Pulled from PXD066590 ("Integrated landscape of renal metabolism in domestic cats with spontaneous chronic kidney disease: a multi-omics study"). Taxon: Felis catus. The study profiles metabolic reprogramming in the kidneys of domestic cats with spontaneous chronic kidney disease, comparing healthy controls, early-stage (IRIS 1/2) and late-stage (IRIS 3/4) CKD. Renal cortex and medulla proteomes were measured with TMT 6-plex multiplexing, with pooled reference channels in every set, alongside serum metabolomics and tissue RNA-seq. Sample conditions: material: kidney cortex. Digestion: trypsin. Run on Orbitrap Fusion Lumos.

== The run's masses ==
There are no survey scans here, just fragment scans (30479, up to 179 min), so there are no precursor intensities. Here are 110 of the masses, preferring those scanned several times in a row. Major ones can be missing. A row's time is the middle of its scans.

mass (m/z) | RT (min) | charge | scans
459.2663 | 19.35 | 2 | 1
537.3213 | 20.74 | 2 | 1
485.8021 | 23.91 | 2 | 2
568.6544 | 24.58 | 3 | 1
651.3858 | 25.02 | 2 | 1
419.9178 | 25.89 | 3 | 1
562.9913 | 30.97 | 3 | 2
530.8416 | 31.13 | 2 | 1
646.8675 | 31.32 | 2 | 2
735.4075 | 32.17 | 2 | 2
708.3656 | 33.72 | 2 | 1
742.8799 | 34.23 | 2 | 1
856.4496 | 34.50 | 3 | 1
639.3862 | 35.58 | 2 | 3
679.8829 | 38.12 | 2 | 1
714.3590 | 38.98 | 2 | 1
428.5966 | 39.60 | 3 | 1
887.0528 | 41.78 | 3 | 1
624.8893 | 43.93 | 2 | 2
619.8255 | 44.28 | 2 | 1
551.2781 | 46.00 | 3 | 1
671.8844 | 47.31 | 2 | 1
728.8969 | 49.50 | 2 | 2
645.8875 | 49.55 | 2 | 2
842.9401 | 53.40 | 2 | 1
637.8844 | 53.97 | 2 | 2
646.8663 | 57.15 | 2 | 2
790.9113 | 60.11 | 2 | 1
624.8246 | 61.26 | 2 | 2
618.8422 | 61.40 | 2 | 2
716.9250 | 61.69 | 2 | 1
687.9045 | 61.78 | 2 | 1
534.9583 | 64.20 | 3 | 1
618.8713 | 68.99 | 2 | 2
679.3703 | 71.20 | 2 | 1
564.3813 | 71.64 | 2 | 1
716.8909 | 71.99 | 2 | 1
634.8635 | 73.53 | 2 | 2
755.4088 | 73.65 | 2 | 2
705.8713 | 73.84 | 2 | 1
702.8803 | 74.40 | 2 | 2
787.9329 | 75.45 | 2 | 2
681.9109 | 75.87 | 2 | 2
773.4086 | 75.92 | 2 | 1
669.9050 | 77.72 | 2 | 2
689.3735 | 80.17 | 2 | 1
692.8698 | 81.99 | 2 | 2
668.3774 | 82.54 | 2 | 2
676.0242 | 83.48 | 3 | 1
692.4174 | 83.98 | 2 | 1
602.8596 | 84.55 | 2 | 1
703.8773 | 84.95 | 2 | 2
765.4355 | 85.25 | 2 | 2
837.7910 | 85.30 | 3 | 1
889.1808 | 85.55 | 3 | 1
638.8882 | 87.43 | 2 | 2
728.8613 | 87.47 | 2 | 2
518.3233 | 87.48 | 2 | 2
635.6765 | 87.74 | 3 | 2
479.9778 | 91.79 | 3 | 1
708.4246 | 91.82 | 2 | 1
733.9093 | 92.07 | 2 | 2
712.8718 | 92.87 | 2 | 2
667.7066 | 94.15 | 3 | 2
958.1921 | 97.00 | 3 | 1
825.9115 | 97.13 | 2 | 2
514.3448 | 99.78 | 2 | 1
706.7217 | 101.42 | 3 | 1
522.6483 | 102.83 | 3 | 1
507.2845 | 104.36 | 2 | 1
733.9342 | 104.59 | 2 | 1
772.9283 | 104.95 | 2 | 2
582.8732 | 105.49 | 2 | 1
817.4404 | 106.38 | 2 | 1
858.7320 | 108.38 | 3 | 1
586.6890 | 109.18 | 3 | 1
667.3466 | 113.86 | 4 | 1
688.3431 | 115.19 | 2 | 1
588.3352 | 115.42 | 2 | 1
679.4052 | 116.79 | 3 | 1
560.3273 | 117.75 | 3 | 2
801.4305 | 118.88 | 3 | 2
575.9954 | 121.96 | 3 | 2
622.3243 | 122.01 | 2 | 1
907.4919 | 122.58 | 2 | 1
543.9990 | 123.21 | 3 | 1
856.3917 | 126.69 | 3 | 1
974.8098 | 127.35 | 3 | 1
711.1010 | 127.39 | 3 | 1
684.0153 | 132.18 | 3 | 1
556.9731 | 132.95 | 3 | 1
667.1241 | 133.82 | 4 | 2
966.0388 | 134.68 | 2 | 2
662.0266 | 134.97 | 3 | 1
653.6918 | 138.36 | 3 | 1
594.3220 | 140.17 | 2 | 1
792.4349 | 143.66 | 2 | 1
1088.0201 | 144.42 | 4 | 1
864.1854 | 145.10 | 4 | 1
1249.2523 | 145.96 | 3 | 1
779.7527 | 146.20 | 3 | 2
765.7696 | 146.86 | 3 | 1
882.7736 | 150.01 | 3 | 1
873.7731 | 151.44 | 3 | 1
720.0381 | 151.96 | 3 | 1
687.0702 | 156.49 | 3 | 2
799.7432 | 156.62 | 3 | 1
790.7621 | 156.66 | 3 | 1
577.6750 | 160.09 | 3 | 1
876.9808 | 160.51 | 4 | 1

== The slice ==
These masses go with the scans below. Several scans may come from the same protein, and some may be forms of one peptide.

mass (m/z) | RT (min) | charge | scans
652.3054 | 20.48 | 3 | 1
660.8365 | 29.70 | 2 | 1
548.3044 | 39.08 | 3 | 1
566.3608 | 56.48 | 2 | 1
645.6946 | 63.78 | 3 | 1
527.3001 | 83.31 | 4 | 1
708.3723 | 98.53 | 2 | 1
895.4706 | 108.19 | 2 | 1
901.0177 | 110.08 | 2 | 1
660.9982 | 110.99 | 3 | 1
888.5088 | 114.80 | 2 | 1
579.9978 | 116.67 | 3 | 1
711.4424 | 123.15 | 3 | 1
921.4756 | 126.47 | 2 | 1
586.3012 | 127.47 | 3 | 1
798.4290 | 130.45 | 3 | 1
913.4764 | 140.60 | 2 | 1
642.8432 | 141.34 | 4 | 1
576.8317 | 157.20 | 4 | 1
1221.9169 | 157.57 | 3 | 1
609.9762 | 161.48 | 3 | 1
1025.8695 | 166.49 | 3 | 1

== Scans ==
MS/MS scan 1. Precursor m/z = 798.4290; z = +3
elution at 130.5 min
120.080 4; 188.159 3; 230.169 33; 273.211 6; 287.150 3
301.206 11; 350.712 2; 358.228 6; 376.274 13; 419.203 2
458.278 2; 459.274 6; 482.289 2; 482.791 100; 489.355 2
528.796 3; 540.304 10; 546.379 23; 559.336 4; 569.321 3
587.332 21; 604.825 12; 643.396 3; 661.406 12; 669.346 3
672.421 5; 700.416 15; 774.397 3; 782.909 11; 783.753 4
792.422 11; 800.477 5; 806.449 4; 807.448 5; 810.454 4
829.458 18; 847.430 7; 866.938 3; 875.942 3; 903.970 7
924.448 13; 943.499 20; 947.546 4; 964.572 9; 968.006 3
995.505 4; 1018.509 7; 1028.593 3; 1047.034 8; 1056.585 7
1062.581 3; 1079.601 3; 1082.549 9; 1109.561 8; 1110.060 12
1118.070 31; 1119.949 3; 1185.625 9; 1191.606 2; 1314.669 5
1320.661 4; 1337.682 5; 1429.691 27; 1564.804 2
Candidates: {"[+229.1629]-AGTQIENIEEDFRDGLK[+229.1629]": 0.99}
Protein: Actinin alpha 1 (ACTN1, A0ABI8ADT8)
Ions assigned:
* 120.080 = Imm-F
* 230.169 = intact tag
* 273.211 = a1
* 301.206 = b1
* 358.228 = b2
* 376.274 = y1
* 419.203 = int DFR
* 459.274 = b3
* 482.791 = y6++
* 489.355 = y2
* 540.304 = y7++
* 546.379 = y3
* 559.336 = a4
* 569.321 = b4-H2O
* 587.332 = b4
* 604.825 = y8++
* 643.396 = y4-H2O
* 661.406 = y4
* 669.346 = y9++
* 672.421 = a5
* 700.416 = b5
* 774.397 = y11-NH3++
* 782.909 = y11++
* 792.422 = precursor-H2O+++
* 800.477 = y5-NH3
* 829.458 = b6
* 847.430 = y12++
* 866.938 = b13++
* 903.970 = y13++
* 924.448 = b14++
* 943.499 = b7
* 947.546 = y6-NH3
* 964.572 = y6
* 968.006 = y14++
* 1028.593 = a8
* 1047.034 = y16++
* 1056.585 = b8
* 1062.581 = y7-NH3
* 1079.601 = y7
* 1185.625 = b9
* 1191.606 = y8-NH3
* 1314.669 = b10
* 1320.661 = y9-NH3
* 1337.682 = y9
* 1429.691 = b11
* 1564.804 = y11

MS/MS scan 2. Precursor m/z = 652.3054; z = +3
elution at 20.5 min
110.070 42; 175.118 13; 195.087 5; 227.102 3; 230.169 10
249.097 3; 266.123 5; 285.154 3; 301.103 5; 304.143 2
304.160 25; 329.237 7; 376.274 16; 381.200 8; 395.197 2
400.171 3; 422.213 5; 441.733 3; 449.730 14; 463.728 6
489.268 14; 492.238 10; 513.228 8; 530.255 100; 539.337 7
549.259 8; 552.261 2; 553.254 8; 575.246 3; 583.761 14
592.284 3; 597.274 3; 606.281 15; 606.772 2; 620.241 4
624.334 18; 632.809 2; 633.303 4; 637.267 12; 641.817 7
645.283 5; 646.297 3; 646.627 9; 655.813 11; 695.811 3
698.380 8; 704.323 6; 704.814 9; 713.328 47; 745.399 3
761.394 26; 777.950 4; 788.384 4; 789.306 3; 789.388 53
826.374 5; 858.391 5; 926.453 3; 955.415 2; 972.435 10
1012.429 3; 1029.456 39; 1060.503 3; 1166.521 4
Candidates: {"[+229.1629]-VC[+57.0215]YHHGNNVDPEER": 0.99}
Protein: FAD dependent oxidoreductase domain-containing protein (PIPOX, A0ABI8ALK1)
Ions assigned:
* 110.070 = Imm-H
* 175.118 = y1
* 195.087 = int HG
* 227.102 = int PE
* 230.169 = intact tag
* 304.160 = y2
* 329.237 = b1
* 395.197 = b4++
* 463.728 = b5++
* 489.268 = b2
* 492.238 = b6++
* 513.228 = y4-NH3
* 530.255 = y4
* 549.259 = b7++
* 575.246 = y10-NH3++
* 583.761 = y10++
* 597.274 = b8-H2O++
* 606.281 = b8++
* 624.334 = a3
* 645.283 = y5
* 646.297 = precursor-H2O+++
* 646.627 = precursor-NH3+++
* 655.813 = b9++
* 704.323 = b10-H2O++
* 704.814 = b10-NH3++
* 713.328 = b10++
* 761.394 = a4
* 789.388 = b4
* 826.374 = b12++
* 858.391 = y7
* 926.453 = b5
* 955.415 = y8-NH3
* 972.435 = y8
* 1012.429 = y9-NH3
* 1029.456 = y9
* 1166.521 = y10

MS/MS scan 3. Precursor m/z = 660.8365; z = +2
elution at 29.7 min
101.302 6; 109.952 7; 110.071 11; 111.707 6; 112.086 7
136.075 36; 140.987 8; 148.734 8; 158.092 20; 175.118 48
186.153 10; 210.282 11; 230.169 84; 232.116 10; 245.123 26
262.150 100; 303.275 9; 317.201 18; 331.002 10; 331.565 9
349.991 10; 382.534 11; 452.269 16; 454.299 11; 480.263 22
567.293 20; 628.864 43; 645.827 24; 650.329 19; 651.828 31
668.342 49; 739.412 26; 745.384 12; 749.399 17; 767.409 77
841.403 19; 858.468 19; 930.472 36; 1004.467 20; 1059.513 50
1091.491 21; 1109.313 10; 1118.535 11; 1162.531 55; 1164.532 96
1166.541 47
Candidates: {"[+229.1629]-SYSTVYESR": 0.99}
Protein: Amino acid transporter (SLC1A5, M3W4L0)
Ions assigned:
* 112.086 = Imm-R-NH3
* 136.075 = Imm-Y
* 158.092 = y1-NH3
* 175.118 = y1
* 230.169 = intact tag
* 245.123 = y2-NH3
* 262.150 = y2
* 317.201 = b1
* 452.269 = a2
* 480.263 = b2
* 567.293 = b3
* 650.329 = b4-H2O
* 651.828 = precursor-H2O++
* 668.342 = b4
* 739.412 = a5
* 749.399 = b5-H2O
* 767.409 = b5
* 841.403 = y7
* 930.472 = b6
* 1004.467 = y8
* 1059.513 = b7

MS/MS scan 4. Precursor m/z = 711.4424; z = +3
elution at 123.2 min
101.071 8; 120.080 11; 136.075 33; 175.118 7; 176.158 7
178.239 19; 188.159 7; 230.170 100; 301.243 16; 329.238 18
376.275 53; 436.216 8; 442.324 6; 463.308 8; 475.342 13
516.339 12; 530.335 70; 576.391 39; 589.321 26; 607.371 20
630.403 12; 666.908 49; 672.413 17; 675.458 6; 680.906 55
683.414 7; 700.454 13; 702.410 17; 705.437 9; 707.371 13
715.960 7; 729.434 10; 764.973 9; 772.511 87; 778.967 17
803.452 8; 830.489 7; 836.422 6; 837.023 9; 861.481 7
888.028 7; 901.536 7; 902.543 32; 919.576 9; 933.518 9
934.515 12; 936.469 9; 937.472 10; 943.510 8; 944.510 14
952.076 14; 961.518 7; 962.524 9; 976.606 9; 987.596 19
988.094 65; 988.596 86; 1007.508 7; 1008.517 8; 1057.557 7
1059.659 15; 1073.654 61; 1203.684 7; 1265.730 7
Candidates: {"[+229.1629]-VMEIK[+229.1629]PGFPVTVK[+229.1629]": 0.99}
Protein: FAD dependent oxidoreductase domain-containing protein (PIPOX, A0ABI8ALK1)
Ions assigned:
* 120.080 = Imm-F
* 230.170 = intact tag
* 301.243 = a1
* 329.238 = b1
* 376.275 = y1
* 475.342 = y2
* 530.335 = b5++
* 576.391 = y3
* 589.321 = b3
* 607.371 = b7++
* 675.458 = y4
* 680.906 = b8++
* 702.410 = b4
* 705.437 = precursor-H2O+++
* 715.960 = y9++
* 729.434 = b9++
* 772.511 = y5
* 778.967 = b10++
* 837.023 = y11++
* 902.543 = y12++
* 919.576 = y6
* 976.606 = y7
* 1059.659 = b5
* 1073.654 = y8

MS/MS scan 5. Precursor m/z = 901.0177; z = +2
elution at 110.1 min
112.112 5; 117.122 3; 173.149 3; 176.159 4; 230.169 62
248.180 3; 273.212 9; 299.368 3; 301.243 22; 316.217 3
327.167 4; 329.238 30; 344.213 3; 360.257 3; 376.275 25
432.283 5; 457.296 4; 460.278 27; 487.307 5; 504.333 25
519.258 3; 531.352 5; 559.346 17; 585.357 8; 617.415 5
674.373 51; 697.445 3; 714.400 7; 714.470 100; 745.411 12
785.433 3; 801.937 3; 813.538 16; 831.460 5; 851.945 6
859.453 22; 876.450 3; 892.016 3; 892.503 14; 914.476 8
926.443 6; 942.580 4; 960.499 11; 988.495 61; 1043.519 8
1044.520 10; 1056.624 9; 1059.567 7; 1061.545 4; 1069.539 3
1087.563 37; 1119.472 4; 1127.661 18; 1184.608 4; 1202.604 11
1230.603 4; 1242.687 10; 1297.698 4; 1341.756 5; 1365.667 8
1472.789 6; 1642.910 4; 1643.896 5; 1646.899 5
Candidates: {"[+229.1629]-VMVDANEVPIQK[+229.1629]": 0.99}
Protein: Glycine amidinotransferase (GATM, A0ABI8A4C5)
Ions assigned:
* 230.169 = intact tag
* 301.243 = a1
* 329.238 = b1
* 376.275 = y1
* 432.283 = a2
* 460.278 = b2
* 487.307 = y2-NH3
* 504.333 = y2
* 531.352 = a3
* 559.346 = b3
* 617.415 = y3
* 674.373 = b4
* 697.445 = y4-NH3
* 714.470 = y4
* 745.411 = b5
* 813.538 = y5
* 831.460 = a6
* 859.453 = b6
* 892.016 = precursor-H2O++
* 892.503 = precursor-NH3++
* 942.580 = y6
* 960.499 = a7
* 988.495 = b7
* 1056.624 = y7
* 1059.567 = a8
* 1087.563 = b8
* 1127.661 = y8
* 1184.608 = b9
* 1242.687 = y9
* 1297.698 = b10
* 1341.756 = y10
* 1472.789 = y11

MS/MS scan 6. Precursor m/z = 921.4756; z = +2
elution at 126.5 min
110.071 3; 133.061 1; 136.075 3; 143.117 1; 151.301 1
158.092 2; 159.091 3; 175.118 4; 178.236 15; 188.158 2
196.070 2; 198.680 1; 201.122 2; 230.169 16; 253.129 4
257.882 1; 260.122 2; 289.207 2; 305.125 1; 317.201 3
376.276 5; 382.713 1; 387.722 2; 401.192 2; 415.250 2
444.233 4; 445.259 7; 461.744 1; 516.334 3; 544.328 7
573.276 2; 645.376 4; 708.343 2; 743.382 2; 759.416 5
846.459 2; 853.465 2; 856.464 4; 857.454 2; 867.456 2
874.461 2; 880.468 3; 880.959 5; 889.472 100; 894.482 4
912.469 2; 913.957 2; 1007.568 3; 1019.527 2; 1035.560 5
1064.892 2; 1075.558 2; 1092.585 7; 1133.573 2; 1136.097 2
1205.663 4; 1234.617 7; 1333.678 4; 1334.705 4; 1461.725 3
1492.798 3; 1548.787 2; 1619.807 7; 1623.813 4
Candidates: {"[+229.1629]-SQVTNYLGIEWM[+15.9949]R": 0.99}
Protein: Glycine amidinotransferase (GATM, A0ABI8A4C5)
Ions assigned:
* 136.075 = Imm-Y
* 158.092 = y1-NH3
* 159.091 = Imm-W
* 175.118 = y1
* 230.169 = intact tag
* 289.207 = a1
* 305.125 = y2-NH3
* 317.201 = b1
* 444.233 = y3-CH4SO
* 445.259 = b2
* 516.334 = a3
* 544.328 = b3
* 573.276 = y4-CH4SO
* 645.376 = b4
* 743.382 = y6-CH4SO
* 759.416 = b5
* 856.464 = y7-CH4SO
* 889.472 = precursor-CH4SO++
* 912.469 = precursor-H2O++
* 1007.568 = a7
* 1019.527 = y8-CH4SO
* 1035.560 = b7
* 1075.558 = b8-NH3
* 1092.585 = b8
* 1133.573 = y9-CH4SO
* 1205.663 = b9
* 1234.617 = y10-CH4SO
* 1333.678 = y11-CH4SO
* 1334.705 = b10

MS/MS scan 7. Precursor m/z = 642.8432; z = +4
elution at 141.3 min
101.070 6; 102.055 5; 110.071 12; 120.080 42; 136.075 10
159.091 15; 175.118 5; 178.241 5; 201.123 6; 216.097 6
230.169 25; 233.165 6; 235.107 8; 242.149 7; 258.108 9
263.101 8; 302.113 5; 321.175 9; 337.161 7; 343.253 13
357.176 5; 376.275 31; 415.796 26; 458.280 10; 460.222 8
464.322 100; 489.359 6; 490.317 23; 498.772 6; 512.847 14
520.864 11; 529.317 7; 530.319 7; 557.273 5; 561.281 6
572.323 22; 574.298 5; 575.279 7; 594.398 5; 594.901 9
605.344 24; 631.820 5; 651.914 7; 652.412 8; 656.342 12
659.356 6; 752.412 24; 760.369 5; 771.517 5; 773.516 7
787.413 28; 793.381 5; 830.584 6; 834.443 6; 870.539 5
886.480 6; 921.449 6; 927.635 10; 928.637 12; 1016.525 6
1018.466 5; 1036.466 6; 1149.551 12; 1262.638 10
Candidates: {"IDQLEGDHQLIQEALIFDNK[+229.1629]": 0.90}
Protein: Actinin alpha 1 (ACTN1, A0ABI8ADT8)
Ions assigned:
* 101.070 = Imm-Q
* 102.055 = Imm-E
* 110.071 = Imm-H
* 120.080 = Imm-F
* 201.123 = a2
* 230.169 = intact tag
* 357.176 = b3
* 376.275 = y1
* 490.317 = y2
* 575.279 = b10++
* 605.344 = y3
* 631.820 = b11++
* 752.412 = y4
* 760.369 = b13++
* 1018.466 = b9-H2O
* 1036.466 = b9
* 1149.551 = b10
* 1262.638 = b11

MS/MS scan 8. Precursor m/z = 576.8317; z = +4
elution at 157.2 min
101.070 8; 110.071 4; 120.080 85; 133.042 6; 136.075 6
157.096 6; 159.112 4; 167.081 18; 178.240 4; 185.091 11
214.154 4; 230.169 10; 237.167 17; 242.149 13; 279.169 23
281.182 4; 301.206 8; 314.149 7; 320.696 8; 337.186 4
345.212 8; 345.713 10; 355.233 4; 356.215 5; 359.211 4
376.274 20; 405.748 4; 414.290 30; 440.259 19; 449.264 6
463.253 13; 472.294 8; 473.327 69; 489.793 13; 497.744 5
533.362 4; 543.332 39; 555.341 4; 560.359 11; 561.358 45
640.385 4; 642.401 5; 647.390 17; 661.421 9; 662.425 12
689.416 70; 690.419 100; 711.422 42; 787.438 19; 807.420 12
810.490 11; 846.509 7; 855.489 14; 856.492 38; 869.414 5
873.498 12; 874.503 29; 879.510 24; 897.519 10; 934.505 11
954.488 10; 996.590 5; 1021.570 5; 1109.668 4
Candidates: {"[+229.1629]-ELAPAVSVLQLFC[+57.0215]SSPK[+229.1629]": 0.99}
Protein: Coatomer subunit gamma (COPG1, A0ABI7WWD7)
Ions assigned:
* 101.070 = Imm-Q
* 120.080 = Imm-F
* 133.042 = Imm-C(cam)
* 230.169 = intact tag
* 237.167 = y2++
* 355.233 = int LQL
* 359.211 = b1
* 376.274 = y1
* 472.294 = b2
* 473.327 = y2
* 543.332 = b3
* 560.359 = y3
* 640.385 = b4
* 647.390 = y4
* 711.422 = b5
* 807.420 = y5
* 810.490 = b6
* 879.510 = b7-H2O
* 897.519 = b7
* 954.488 = y6
* 996.590 = b8
* 1109.668 = b9

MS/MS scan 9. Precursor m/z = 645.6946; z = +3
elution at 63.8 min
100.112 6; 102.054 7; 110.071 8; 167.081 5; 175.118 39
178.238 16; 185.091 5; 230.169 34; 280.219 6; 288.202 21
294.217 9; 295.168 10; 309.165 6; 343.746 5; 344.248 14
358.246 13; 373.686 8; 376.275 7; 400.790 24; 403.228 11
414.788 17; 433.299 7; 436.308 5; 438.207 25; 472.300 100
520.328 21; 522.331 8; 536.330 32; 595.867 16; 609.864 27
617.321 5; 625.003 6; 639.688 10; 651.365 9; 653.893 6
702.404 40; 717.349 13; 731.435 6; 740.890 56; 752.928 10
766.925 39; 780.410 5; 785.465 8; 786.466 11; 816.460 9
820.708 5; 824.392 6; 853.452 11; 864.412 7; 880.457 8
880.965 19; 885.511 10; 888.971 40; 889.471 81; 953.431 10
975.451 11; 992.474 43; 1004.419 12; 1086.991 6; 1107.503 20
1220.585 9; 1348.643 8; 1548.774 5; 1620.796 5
Candidates: {"[+229.1629]-K[+229.1629]QIDQFANEVER": 0.99}
Protein: Dehydrogenase/reductase SDR family member 6 (BDH2, A0ABI8A0G2)
Ions assigned:
* 102.054 = Imm-E
* 175.118 = y1
* 230.169 = intact tag
* 294.217 = b1++
* 358.246 = b2++
* 403.228 = y3
* 414.788 = b3++
* 472.300 = b4++
* 536.330 = b5++
* 609.864 = b6++
* 639.688 = precursor-H2O+++
* 702.404 = b8++
* 717.349 = y6
* 766.925 = b9++
* 816.460 = b10++
* 864.412 = y7
* 975.451 = y8-NH3
* 992.474 = y8
* 1107.503 = y9
* 1220.585 = y10
* 1348.643 = y11

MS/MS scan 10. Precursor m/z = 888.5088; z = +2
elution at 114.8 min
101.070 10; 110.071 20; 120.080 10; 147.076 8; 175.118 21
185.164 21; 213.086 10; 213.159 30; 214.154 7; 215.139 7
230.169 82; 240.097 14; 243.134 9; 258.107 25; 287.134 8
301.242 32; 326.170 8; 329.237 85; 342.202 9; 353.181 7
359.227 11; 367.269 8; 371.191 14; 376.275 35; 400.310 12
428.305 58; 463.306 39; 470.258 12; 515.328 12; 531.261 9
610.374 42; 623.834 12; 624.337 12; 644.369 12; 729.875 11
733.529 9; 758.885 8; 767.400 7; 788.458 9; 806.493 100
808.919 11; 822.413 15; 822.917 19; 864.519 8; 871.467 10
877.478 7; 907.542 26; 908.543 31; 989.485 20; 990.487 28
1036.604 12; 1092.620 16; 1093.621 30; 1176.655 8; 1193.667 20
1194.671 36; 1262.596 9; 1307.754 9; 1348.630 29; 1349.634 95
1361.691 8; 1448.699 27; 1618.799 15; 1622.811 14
Candidates: {"VLEQLTGQTPVFSK[+229.1629]": 0.99}
Protein: Elongin-A (ELOA, A0ABI8AMP1)
Ions assigned:
* 101.070 = Imm-Q
* 120.080 = Imm-F
* 185.164 = a2
* 213.159 = b2
* 230.169 = intact tag
* 287.134 = int TGQ
* 342.202 = b3
* 353.181 = int LEQ-H2O
* 371.191 = int LEQ
* 376.275 = y1
* 463.306 = y2
* 470.258 = b4
* 610.374 = y3
* 806.493 = y5
* 907.542 = y6
* 1092.620 = y8
* 1193.667 = y9

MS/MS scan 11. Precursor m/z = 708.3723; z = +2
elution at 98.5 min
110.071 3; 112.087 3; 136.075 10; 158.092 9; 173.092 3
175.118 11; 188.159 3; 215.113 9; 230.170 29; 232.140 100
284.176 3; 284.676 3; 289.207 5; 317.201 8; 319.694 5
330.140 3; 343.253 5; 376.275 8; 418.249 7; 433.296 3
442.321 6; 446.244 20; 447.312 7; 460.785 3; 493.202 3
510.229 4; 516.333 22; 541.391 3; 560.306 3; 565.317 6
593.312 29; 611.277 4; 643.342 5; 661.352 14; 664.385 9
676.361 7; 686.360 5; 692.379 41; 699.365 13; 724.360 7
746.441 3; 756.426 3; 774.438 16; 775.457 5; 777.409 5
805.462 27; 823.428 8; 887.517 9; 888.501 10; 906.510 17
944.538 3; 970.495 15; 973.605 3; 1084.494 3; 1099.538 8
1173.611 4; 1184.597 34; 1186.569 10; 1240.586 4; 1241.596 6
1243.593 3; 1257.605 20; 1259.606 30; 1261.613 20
Candidates: {"[+229.1629]-SEFVLTYDGR": 0.99}
Protein: 3'-phosphoadenosine 5'-phosphosulfate synthase 2 (PAPSS2, A0ABI7WD07)
Ions assigned:
* 112.087 = Imm-R-NH3
* 136.075 = Imm-Y
* 158.092 = y1-NH3
* 175.118 = y1
* 215.113 = y2-NH3
* 230.170 = intact tag
* 232.140 = y2
* 289.207 = a1
* 317.201 = b1
* 330.140 = y3-NH3
* 418.249 = a2
* 446.244 = b2
* 493.202 = y4-NH3
* 510.229 = y4
* 565.317 = a3
* 593.312 = b3
* 611.277 = y5
* 664.385 = a4
* 692.379 = b4
* 699.365 = precursor-H2O++
* 724.360 = y6
* 805.462 = b5
* 823.428 = y7
* 888.501 = b6-H2O
* 906.510 = b6
* 970.495 = y8
* 1099.538 = y9
* 1184.597 = b8

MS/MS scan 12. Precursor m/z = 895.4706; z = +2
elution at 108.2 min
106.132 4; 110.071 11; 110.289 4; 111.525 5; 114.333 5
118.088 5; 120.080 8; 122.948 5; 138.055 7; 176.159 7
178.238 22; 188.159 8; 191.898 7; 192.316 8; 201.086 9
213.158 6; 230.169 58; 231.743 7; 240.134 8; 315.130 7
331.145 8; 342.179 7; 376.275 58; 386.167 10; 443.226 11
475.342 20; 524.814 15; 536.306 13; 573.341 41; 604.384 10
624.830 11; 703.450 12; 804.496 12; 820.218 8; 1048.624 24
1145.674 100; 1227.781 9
Candidates: {"AENAC[+57.0215]VPPFTVEVK[+229.1629]": 0.99}
Protein: Glycine amidinotransferase (GATM, A0ABI8A4C5)
Ions assigned:
* 120.080 = Imm-F
* 201.086 = b2
* 230.169 = intact tag
* 315.130 = b3
* 331.145 = int AC[+57.0215]V
* 342.179 = int PPF
* 376.275 = y1
* 386.167 = b4
* 443.226 = int PPFT
* 475.342 = y2
* 524.814 = y7++
* 573.341 = y8++
* 604.384 = y3
* 703.450 = y4
* 804.496 = y5
* 1048.624 = y7
* 1145.674 = y8

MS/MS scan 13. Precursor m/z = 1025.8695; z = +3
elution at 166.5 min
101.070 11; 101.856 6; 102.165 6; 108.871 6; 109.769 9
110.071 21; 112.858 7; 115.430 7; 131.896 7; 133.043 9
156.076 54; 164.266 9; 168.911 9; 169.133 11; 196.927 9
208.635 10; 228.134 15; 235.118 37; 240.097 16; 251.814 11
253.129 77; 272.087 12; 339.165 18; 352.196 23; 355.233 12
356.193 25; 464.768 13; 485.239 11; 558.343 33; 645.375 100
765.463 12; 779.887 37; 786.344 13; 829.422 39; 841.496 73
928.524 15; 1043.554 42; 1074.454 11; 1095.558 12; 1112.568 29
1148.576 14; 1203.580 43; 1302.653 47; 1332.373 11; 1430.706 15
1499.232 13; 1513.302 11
Candidates: {"[+229.1629]-TNLSPVSDC[+57.0215]VQQVVELLQEQNIVPH": 0.90}
Protein: 3'-phosphoadenosine 5'-phosphosulfate synthase 2 (PAPSS2, A0ABI7WD07)
Ions assigned:
* 101.070 = Imm-Q
* 110.071 = Imm-H
* 133.043 = Imm-C(cam)
* 156.076 = y1
* 228.134 = int NL
* 235.118 = y2-H2O
* 253.129 = y2
* 352.196 = y3
* 355.233 = int LLQ
* 356.193 = int VQQ
* 558.343 = b3
* 645.375 = b4
* 841.496 = b6
* 928.524 = b7
* 1043.554 = b8
* 1203.580 = b9
* 1302.653 = b10
* 1430.706 = b11

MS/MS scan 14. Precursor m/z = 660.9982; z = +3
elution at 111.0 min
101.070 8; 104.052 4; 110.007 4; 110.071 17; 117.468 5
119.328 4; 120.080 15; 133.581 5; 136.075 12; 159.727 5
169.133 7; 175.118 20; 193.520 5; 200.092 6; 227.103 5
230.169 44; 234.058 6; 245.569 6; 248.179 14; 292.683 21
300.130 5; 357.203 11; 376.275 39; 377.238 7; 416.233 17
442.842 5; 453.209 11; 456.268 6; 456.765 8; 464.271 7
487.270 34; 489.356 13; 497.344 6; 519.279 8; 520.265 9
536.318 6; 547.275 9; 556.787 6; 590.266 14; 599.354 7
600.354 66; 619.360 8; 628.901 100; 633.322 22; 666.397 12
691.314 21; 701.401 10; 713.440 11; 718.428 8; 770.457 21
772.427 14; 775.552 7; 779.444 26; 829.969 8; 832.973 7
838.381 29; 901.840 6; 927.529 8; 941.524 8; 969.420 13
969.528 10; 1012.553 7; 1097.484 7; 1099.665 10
Candidates: {"[+229.1629]-ADAILGNQMFTHYDR": 0.99}
Protein: Clathrin heavy chain (CLTC, A0ABI7Z5T9)
Ions assigned:
* 101.070 = Imm-Q
* 104.052 = Imm-M
* 110.071 = Imm-H
* 120.080 = Imm-F
* 136.075 = Imm-Y
* 175.118 = y1
* 230.169 = intact tag
* 300.130 = int GNQ
* 416.233 = b2
* 453.209 = y3
* 487.270 = b3
* 590.266 = y4
* 600.354 = b4
* 691.314 = y5
* 713.440 = b5
* 770.457 = b6
* 838.381 = y6
* 969.420 = y7
* 1012.553 = b8
* 1097.484 = y8

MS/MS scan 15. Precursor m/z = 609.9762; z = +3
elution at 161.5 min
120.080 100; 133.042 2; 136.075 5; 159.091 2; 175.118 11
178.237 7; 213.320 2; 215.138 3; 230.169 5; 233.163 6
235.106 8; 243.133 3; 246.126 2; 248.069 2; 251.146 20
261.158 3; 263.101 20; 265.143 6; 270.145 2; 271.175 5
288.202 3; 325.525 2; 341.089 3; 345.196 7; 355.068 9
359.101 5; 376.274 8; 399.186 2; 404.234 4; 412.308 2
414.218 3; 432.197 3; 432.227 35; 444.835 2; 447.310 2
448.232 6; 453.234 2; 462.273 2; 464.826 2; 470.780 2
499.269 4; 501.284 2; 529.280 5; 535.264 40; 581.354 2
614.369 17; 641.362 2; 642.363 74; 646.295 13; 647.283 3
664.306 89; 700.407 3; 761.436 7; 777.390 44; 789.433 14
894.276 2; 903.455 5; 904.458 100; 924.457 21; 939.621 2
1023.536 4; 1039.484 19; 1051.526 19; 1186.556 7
Candidates: {"[+229.1629]-DSPLFDFIESC[+57.0215]LR": 0.99}
Protein: Coatomer subunit gamma (COPG1, A0ABI7WWD7)
Ions assigned:
* 120.080 = Imm-F
* 133.042 = Imm-C(cam)
* 175.118 = y1
* 215.138 = int IE-CO
* 230.169 = intact tag
* 233.163 = int LF-CO
* 235.106 = int FD-CO
* 243.133 = int IE
* 248.069 = int SC[+57.0215]
* 261.158 = int LF
* 263.101 = int FD
* 271.175 = y2-NH3
* 288.202 = y2
* 345.196 = b1
* 404.234 = a2
* 414.218 = b2-H2O
* 432.227 = b2
* 448.232 = y3
* 501.284 = a3
* 529.280 = b3
* 535.264 = y4
* 614.369 = a4
* 642.363 = b4
* 646.295 = y5-H2O
* 647.283 = y5-NH3
* 664.306 = y5
* 761.436 = a5
* 777.390 = y6
* 789.433 = b5
* 904.458 = b6
* 924.457 = y7
* 1023.536 = a7
* 1039.484 = y8
* 1051.526 = b7
* 1186.556 = y9

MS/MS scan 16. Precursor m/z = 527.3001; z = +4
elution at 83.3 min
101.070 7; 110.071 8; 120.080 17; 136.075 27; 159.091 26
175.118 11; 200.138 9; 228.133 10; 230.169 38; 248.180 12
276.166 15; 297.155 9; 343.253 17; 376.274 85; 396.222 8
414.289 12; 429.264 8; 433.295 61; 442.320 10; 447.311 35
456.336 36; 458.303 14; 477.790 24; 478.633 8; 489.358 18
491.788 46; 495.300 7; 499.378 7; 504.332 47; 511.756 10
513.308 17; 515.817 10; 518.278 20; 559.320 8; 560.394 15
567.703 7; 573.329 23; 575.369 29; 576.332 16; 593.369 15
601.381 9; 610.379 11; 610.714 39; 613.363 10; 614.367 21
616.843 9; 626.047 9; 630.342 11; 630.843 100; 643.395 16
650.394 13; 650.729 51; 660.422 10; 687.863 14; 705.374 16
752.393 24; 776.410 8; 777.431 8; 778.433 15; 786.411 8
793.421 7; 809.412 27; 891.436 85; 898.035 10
Candidates: {"[+229.1629]-GGTLK[+229.1629]DDDWGNIK[+229.1629]": 0.99}
Protein: Ubiquitin carboxyl-terminal hydrolase (USP14, A0ABI7WMJ3)
Ions assigned:
* 159.091 = Imm-W
* 230.169 = intact tag
* 376.274 = y1
* 458.303 = b5++
* 489.358 = y2
* 515.817 = b6++
* 573.329 = b7++
* 630.843 = b8++
* 643.395 = y4-NH3
* 660.422 = y4
* 752.393 = b10++
* 809.412 = b11++

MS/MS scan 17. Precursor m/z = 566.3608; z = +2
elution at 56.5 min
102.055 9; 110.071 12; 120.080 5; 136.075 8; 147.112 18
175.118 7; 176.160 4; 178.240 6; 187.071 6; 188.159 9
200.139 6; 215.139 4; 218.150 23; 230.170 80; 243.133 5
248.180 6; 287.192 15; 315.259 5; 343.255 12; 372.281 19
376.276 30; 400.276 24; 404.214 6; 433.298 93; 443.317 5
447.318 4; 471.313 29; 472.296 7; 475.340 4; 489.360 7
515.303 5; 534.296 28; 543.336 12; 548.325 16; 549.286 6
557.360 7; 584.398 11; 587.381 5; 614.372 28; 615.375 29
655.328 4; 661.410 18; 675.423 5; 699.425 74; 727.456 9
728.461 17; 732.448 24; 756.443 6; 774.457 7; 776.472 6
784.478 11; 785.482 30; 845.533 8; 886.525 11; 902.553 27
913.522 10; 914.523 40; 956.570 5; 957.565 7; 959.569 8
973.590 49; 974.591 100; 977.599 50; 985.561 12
Candidates: {"[+229.1629]-GLALDGK[+229.1629]": 0.98}
Protein: Beta-arrestin-1 (ARRB1, A0ABI8A6F0)
Ions assigned:
* 230.170 = intact tag
* 287.192 = b1
* 372.281 = a2
* 376.276 = y1
* 400.276 = b2
* 433.298 = y2
* 443.317 = a3
* 471.313 = b3
* 548.325 = y3
* 557.360 = precursor-H2O++
* 584.398 = b4
* 661.410 = y4
* 699.425 = b5
* 732.448 = y5
* 756.443 = b6
* 845.533 = y6

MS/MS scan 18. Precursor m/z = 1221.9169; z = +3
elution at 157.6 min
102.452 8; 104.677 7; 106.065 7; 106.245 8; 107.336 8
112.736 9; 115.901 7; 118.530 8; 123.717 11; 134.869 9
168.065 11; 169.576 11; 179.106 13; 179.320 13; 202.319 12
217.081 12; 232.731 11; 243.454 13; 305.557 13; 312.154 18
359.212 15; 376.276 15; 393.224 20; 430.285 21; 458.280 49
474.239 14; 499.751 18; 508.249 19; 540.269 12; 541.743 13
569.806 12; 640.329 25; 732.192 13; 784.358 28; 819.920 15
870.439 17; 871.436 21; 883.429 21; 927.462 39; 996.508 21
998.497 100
Candidates: {"[+229.1629]-EVPENEAPVDTNLIELDTNDDDIVFEDFAR": 0.90}
Protein: Beta-arrestin-1 (ARRB1, A0ABI8A6F0)
Ions assigned:
* 217.081 = int DT
* 312.154 = int PVD
* 359.212 = b1
* 393.224 = y3
* 430.285 = a2
* 458.280 = b2
* 508.249 = y4
* 640.329 = int PVDTNL
* 784.358 = y6
* 883.429 = y7
* 927.462 = b6
* 996.508 = y8
* 998.497 = b7

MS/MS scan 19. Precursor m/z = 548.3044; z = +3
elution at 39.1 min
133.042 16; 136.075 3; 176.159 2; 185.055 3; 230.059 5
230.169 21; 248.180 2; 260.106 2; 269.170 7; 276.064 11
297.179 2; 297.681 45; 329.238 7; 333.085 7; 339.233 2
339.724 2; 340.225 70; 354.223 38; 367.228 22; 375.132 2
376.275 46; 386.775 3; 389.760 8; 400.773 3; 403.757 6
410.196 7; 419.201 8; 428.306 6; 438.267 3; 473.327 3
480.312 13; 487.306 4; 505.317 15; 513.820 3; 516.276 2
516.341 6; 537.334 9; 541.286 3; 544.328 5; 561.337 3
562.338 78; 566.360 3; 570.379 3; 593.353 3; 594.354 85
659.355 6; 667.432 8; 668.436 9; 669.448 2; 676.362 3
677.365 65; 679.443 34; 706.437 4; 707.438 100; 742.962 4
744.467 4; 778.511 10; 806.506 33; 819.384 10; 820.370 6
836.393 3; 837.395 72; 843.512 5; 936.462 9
Candidates: {"[+229.1629]-HLGGLVC[+57.0215]DGEK[+229.1629]": 0.99}
Protein: FAD dependent oxidoreductase domain-containing protein (PIPOX, A0ABI8ALK1)
Ions assigned:
* 133.042 = Imm-C(cam)
* 230.169 = intact tag
* 260.106 = int VC[+57.0215]
* 269.170 = b3++
* 276.064 = int C[+57.0215]D
* 297.681 = b4++
* 333.085 = int C[+57.0215]DG
* 339.233 = a1
* 354.223 = b5++
* 367.228 = b1
* 375.132 = int VC[+57.0215]D
* 376.275 = y1
* 403.757 = b6++
* 410.196 = y5-H2O++
* 419.201 = y5++
* 480.312 = b2
* 487.306 = y2-H2O
* 505.317 = y2
* 516.276 = y7-H2O++
* 537.334 = b3
* 541.286 = b8++
* 544.328 = y3-H2O
* 562.338 = y3
* 566.360 = a4
* 594.354 = b4
* 659.355 = y4-H2O
* 677.365 = y4
* 679.443 = a5
* 707.438 = b5
* 778.511 = a6
* 806.506 = b6
* 819.384 = y5-H2O
* 820.370 = y5-NH3
* 837.395 = y5
* 936.462 = y6

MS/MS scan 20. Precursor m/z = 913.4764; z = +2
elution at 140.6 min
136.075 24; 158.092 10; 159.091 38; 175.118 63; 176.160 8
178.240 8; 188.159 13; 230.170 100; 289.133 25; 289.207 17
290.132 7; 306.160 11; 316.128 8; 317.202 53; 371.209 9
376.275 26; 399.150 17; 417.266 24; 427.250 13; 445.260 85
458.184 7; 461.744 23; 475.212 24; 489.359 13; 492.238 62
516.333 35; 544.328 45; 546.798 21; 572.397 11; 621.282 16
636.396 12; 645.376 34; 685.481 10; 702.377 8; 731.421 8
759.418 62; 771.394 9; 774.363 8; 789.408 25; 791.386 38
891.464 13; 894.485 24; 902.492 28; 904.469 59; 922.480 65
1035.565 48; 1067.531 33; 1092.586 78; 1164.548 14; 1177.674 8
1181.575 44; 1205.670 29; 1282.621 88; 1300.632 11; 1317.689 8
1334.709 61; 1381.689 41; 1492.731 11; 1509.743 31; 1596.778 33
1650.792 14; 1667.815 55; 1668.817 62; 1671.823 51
Relative to scan 6, the neutral mass is about 16.00 Da lighter. Recurring here: scan 6's b3, b4, b5, b7, b8, b9, b10 and y1.
Candidates: {"[+229.1629]-SQVTNYLGIEWMR": 0.99}
Protein: Glycine amidinotransferase (GATM, A0ABI8A4C5)
Ions assigned:
* 136.075 = Imm-Y
* 158.092 = y1-NH3
* 159.091 = Imm-W
* 175.118 = y1
* 230.170 = intact tag
* 289.133 = y2-NH3
* 289.207 = a1
* 306.160 = y2
* 316.128 = int EW
* 317.202 = b1
* 417.266 = a2
* 427.250 = b2-H2O
* 445.260 = b2
* 475.212 = y3-NH3
* 492.238 = y3
* 516.333 = a3
* 544.328 = b3
* 621.282 = y4
* 645.376 = b4
* 731.421 = a5
* 759.418 = b5
* 774.363 = y6-NH3
* 791.386 = y6
* 894.485 = a6
* 904.469 = y7
* 922.480 = b6
* 1035.565 = b7
* 1067.531 = y8
* 1092.586 = b8
* 1164.548 = y9-NH3
* 1177.674 = a9
* 1181.575 = y9
* 1205.670 = b9
* 1282.621 = y10
* 1317.689 = b10-NH3
* 1334.709 = b10
* 1381.689 = y11
* 1492.731 = y12-NH3
* 1509.743 = y12

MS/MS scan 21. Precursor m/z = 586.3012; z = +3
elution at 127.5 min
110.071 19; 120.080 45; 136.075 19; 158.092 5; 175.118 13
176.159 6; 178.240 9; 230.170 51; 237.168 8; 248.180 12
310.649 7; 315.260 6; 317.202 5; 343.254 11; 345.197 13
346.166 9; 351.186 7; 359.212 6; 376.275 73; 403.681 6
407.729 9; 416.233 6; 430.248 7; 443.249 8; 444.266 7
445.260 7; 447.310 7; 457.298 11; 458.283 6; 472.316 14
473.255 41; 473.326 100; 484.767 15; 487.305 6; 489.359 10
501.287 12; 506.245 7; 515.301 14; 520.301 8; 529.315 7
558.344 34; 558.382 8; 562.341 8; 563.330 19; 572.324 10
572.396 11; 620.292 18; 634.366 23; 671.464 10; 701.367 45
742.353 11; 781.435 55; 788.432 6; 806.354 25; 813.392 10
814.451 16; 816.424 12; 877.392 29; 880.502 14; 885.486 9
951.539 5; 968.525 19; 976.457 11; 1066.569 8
Candidates: {"[+229.1629]-EM[+15.9949]NADAVFAFQLR": 0.99}
Protein: 3'-phosphoadenosine 5'-phosphosulfate synthase 2 (PAPSS2, A0ABI7WD07)
Ions assigned:
* 120.080 = Imm-F
* 158.092 = y1-NH3
* 175.118 = y1
* 230.170 = intact tag
* 359.212 = b1
* 506.245 = b2
* 563.330 = y4
* 620.292 = b3
* 634.366 = y5
* 742.353 = b5-CH4SO
* 781.435 = y6
* 806.354 = b5
* 813.392 = b6-CH4SO
* 877.392 = b6
* 880.502 = y7
* 951.539 = y8
* 976.457 = b7
* 1066.569 = y9

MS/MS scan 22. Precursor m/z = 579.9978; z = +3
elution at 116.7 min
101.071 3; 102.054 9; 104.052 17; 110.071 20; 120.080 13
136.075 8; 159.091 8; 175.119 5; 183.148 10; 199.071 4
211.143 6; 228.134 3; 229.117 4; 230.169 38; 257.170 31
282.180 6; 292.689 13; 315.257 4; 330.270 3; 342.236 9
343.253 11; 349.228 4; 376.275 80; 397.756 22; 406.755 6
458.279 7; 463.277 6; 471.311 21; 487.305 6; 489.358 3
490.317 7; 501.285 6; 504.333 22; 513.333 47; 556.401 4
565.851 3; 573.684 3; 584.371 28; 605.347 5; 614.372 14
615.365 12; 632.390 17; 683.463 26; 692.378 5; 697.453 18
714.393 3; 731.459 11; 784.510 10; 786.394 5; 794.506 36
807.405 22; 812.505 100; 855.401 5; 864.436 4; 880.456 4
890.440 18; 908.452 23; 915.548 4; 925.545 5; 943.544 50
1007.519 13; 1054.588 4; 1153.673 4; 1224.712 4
Candidates: {"[+229.1629]-LDFSDTVVQQK[+229.1629]": 0.99}
Protein: protein kinase C (PKN2, A0ABI7YXM7)
Ions assigned:
* 101.071 = Imm-Q
* 120.080 = Imm-F
* 230.169 = intact tag
* 315.257 = a1
* 343.253 = b1
* 376.275 = y1
* 458.279 = b2
* 487.305 = y2-NH3
* 504.333 = y2
* 605.347 = b3
* 615.365 = y3-NH3
* 632.390 = y3
* 692.378 = b4
* 731.459 = y4
* 807.405 = b5
* 880.456 = a6
* 890.440 = b6-H2O
* 908.452 = b6
* 1007.519 = b7
Probable co-eluting peptide: [+229.1629]-LQIVEMPLAHK[+229.1629] [z=3] - b2 471.311, y2 513.333, y3 584.371, b4 683.463, y4 697.453, y5 794.506, b5 812.505, y6 925.545, b6 943.544, y7 1054.588, b8 1153.673, b9 1224.712

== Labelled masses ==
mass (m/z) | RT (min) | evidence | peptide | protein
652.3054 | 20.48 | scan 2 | [+229.1629]-VC[+57.0215]YHHGNNVDPEER | PIPOX
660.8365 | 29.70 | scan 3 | [+229.1629]-SYSTVYESR | SLC1A5
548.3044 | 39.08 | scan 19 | [+229.1629]-HLGGLVC[+57.0215]DGEK[+229.1629] | PIPOX
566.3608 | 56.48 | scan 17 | [+229.1629]-GLALDGK[+229.1629] | ARRB1
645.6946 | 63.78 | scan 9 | [+229.1629]-K[+229.1629]QIDQFANEVER | BDH2
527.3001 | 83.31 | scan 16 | [+229.1629]-GGTLK[+229.1629]DDDWGNIK[+229.1629] | USP14
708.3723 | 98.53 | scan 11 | [+229.1629]-SEFVLTYDGR | PAPSS2
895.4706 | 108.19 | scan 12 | AENAC[+57.0215]VPPFTVEVK[+229.1629] | GATM
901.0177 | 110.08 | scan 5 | [+229.1629]-VMVDANEVPIQK[+229.1629] | GATM
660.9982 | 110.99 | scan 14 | [+229.1629]-ADAILGNQMFTHYDR | CLTC
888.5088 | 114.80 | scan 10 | VLEQLTGQTPVFSK[+229.1629] | ELOA
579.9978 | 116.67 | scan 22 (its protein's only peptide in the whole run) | [+229.1629]-LDFSDTVVQQK[+229.1629] | PKN2 (rests on one peptide)
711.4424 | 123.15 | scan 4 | [+229.1629]-VMEIK[+229.1629]PGFPVTVK[+229.1629] | PIPOX
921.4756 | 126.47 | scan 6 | [+229.1629]-SQVTNYLGIEWM[+15.9949]R | GATM
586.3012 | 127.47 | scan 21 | [+229.1629]-EM[+15.9949]NADAVFAFQLR | PAPSS2
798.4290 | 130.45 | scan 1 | [+229.1629]-AGTQIENIEEDFRDGLK[+229.1629] | ACTN1
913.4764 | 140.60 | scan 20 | [+229.1629]-SQVTNYLGIEWMR | GATM
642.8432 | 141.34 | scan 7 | IDQLEGDHQLIQEALIFDNK[+229.1629] | ACTN1
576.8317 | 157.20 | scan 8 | [+229.1629]-ELAPAVSVLQLFC[+57.0215]SSPK[+229.1629] | COPG1
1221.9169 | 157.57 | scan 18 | [+229.1629]-EVPENEAPVDTNLIELDTNDDDIVFEDFAR | ARRB1
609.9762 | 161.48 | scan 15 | [+229.1629]-DSPLFDFIESC[+57.0215]LR | COPG1
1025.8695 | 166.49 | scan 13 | [+229.1629]-TNLSPVSDC[+57.0215]VQQVVELLQEQNIVPH | PAPSS2

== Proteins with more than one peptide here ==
- Scans 1 and 7: 2 peptides of Actinin alpha 1 (ACTN1, A0ABI8ADT8). These scans cover residues 48-64 and 694-713 of its 923 residues.
- Scans 2, 4 and 19: 3 peptides of FAD dependent oxidoreductase domain-containing protein (PIPOX, A0ABI8ALK1). These scans cover residues 164-187 and 272-285 of its 392 residues.
- Scans 5, 6, 12 and 20: 3 peptides of Glycine amidinotransferase (GATM, A0ABI8A4C5). These scans cover residues 115-128, 302-314 and 402-413 of its 455 residues.
- Scans 8 and 15: 2 peptides of Coatomer subunit gamma (COPG1, A0ABI7WWD7). These scans cover residues 248-260 and 284-300 of its 874 residues.
- Scans 11, 13 and 21: 3 peptides of 3'-phosphoadenosine 5'-phosphosulfate synthase 2 (PAPSS2, A0ABI7WD07). These scans cover residues 205-229, 325-334 and 410-422 of its 626 residues.
- Scans 17 and 18: 2 peptides of Beta-arrestin-1 (ARRB1, A0ABI8A6F0). These scans cover residues 298-304 and 376-405 of its 430 residues.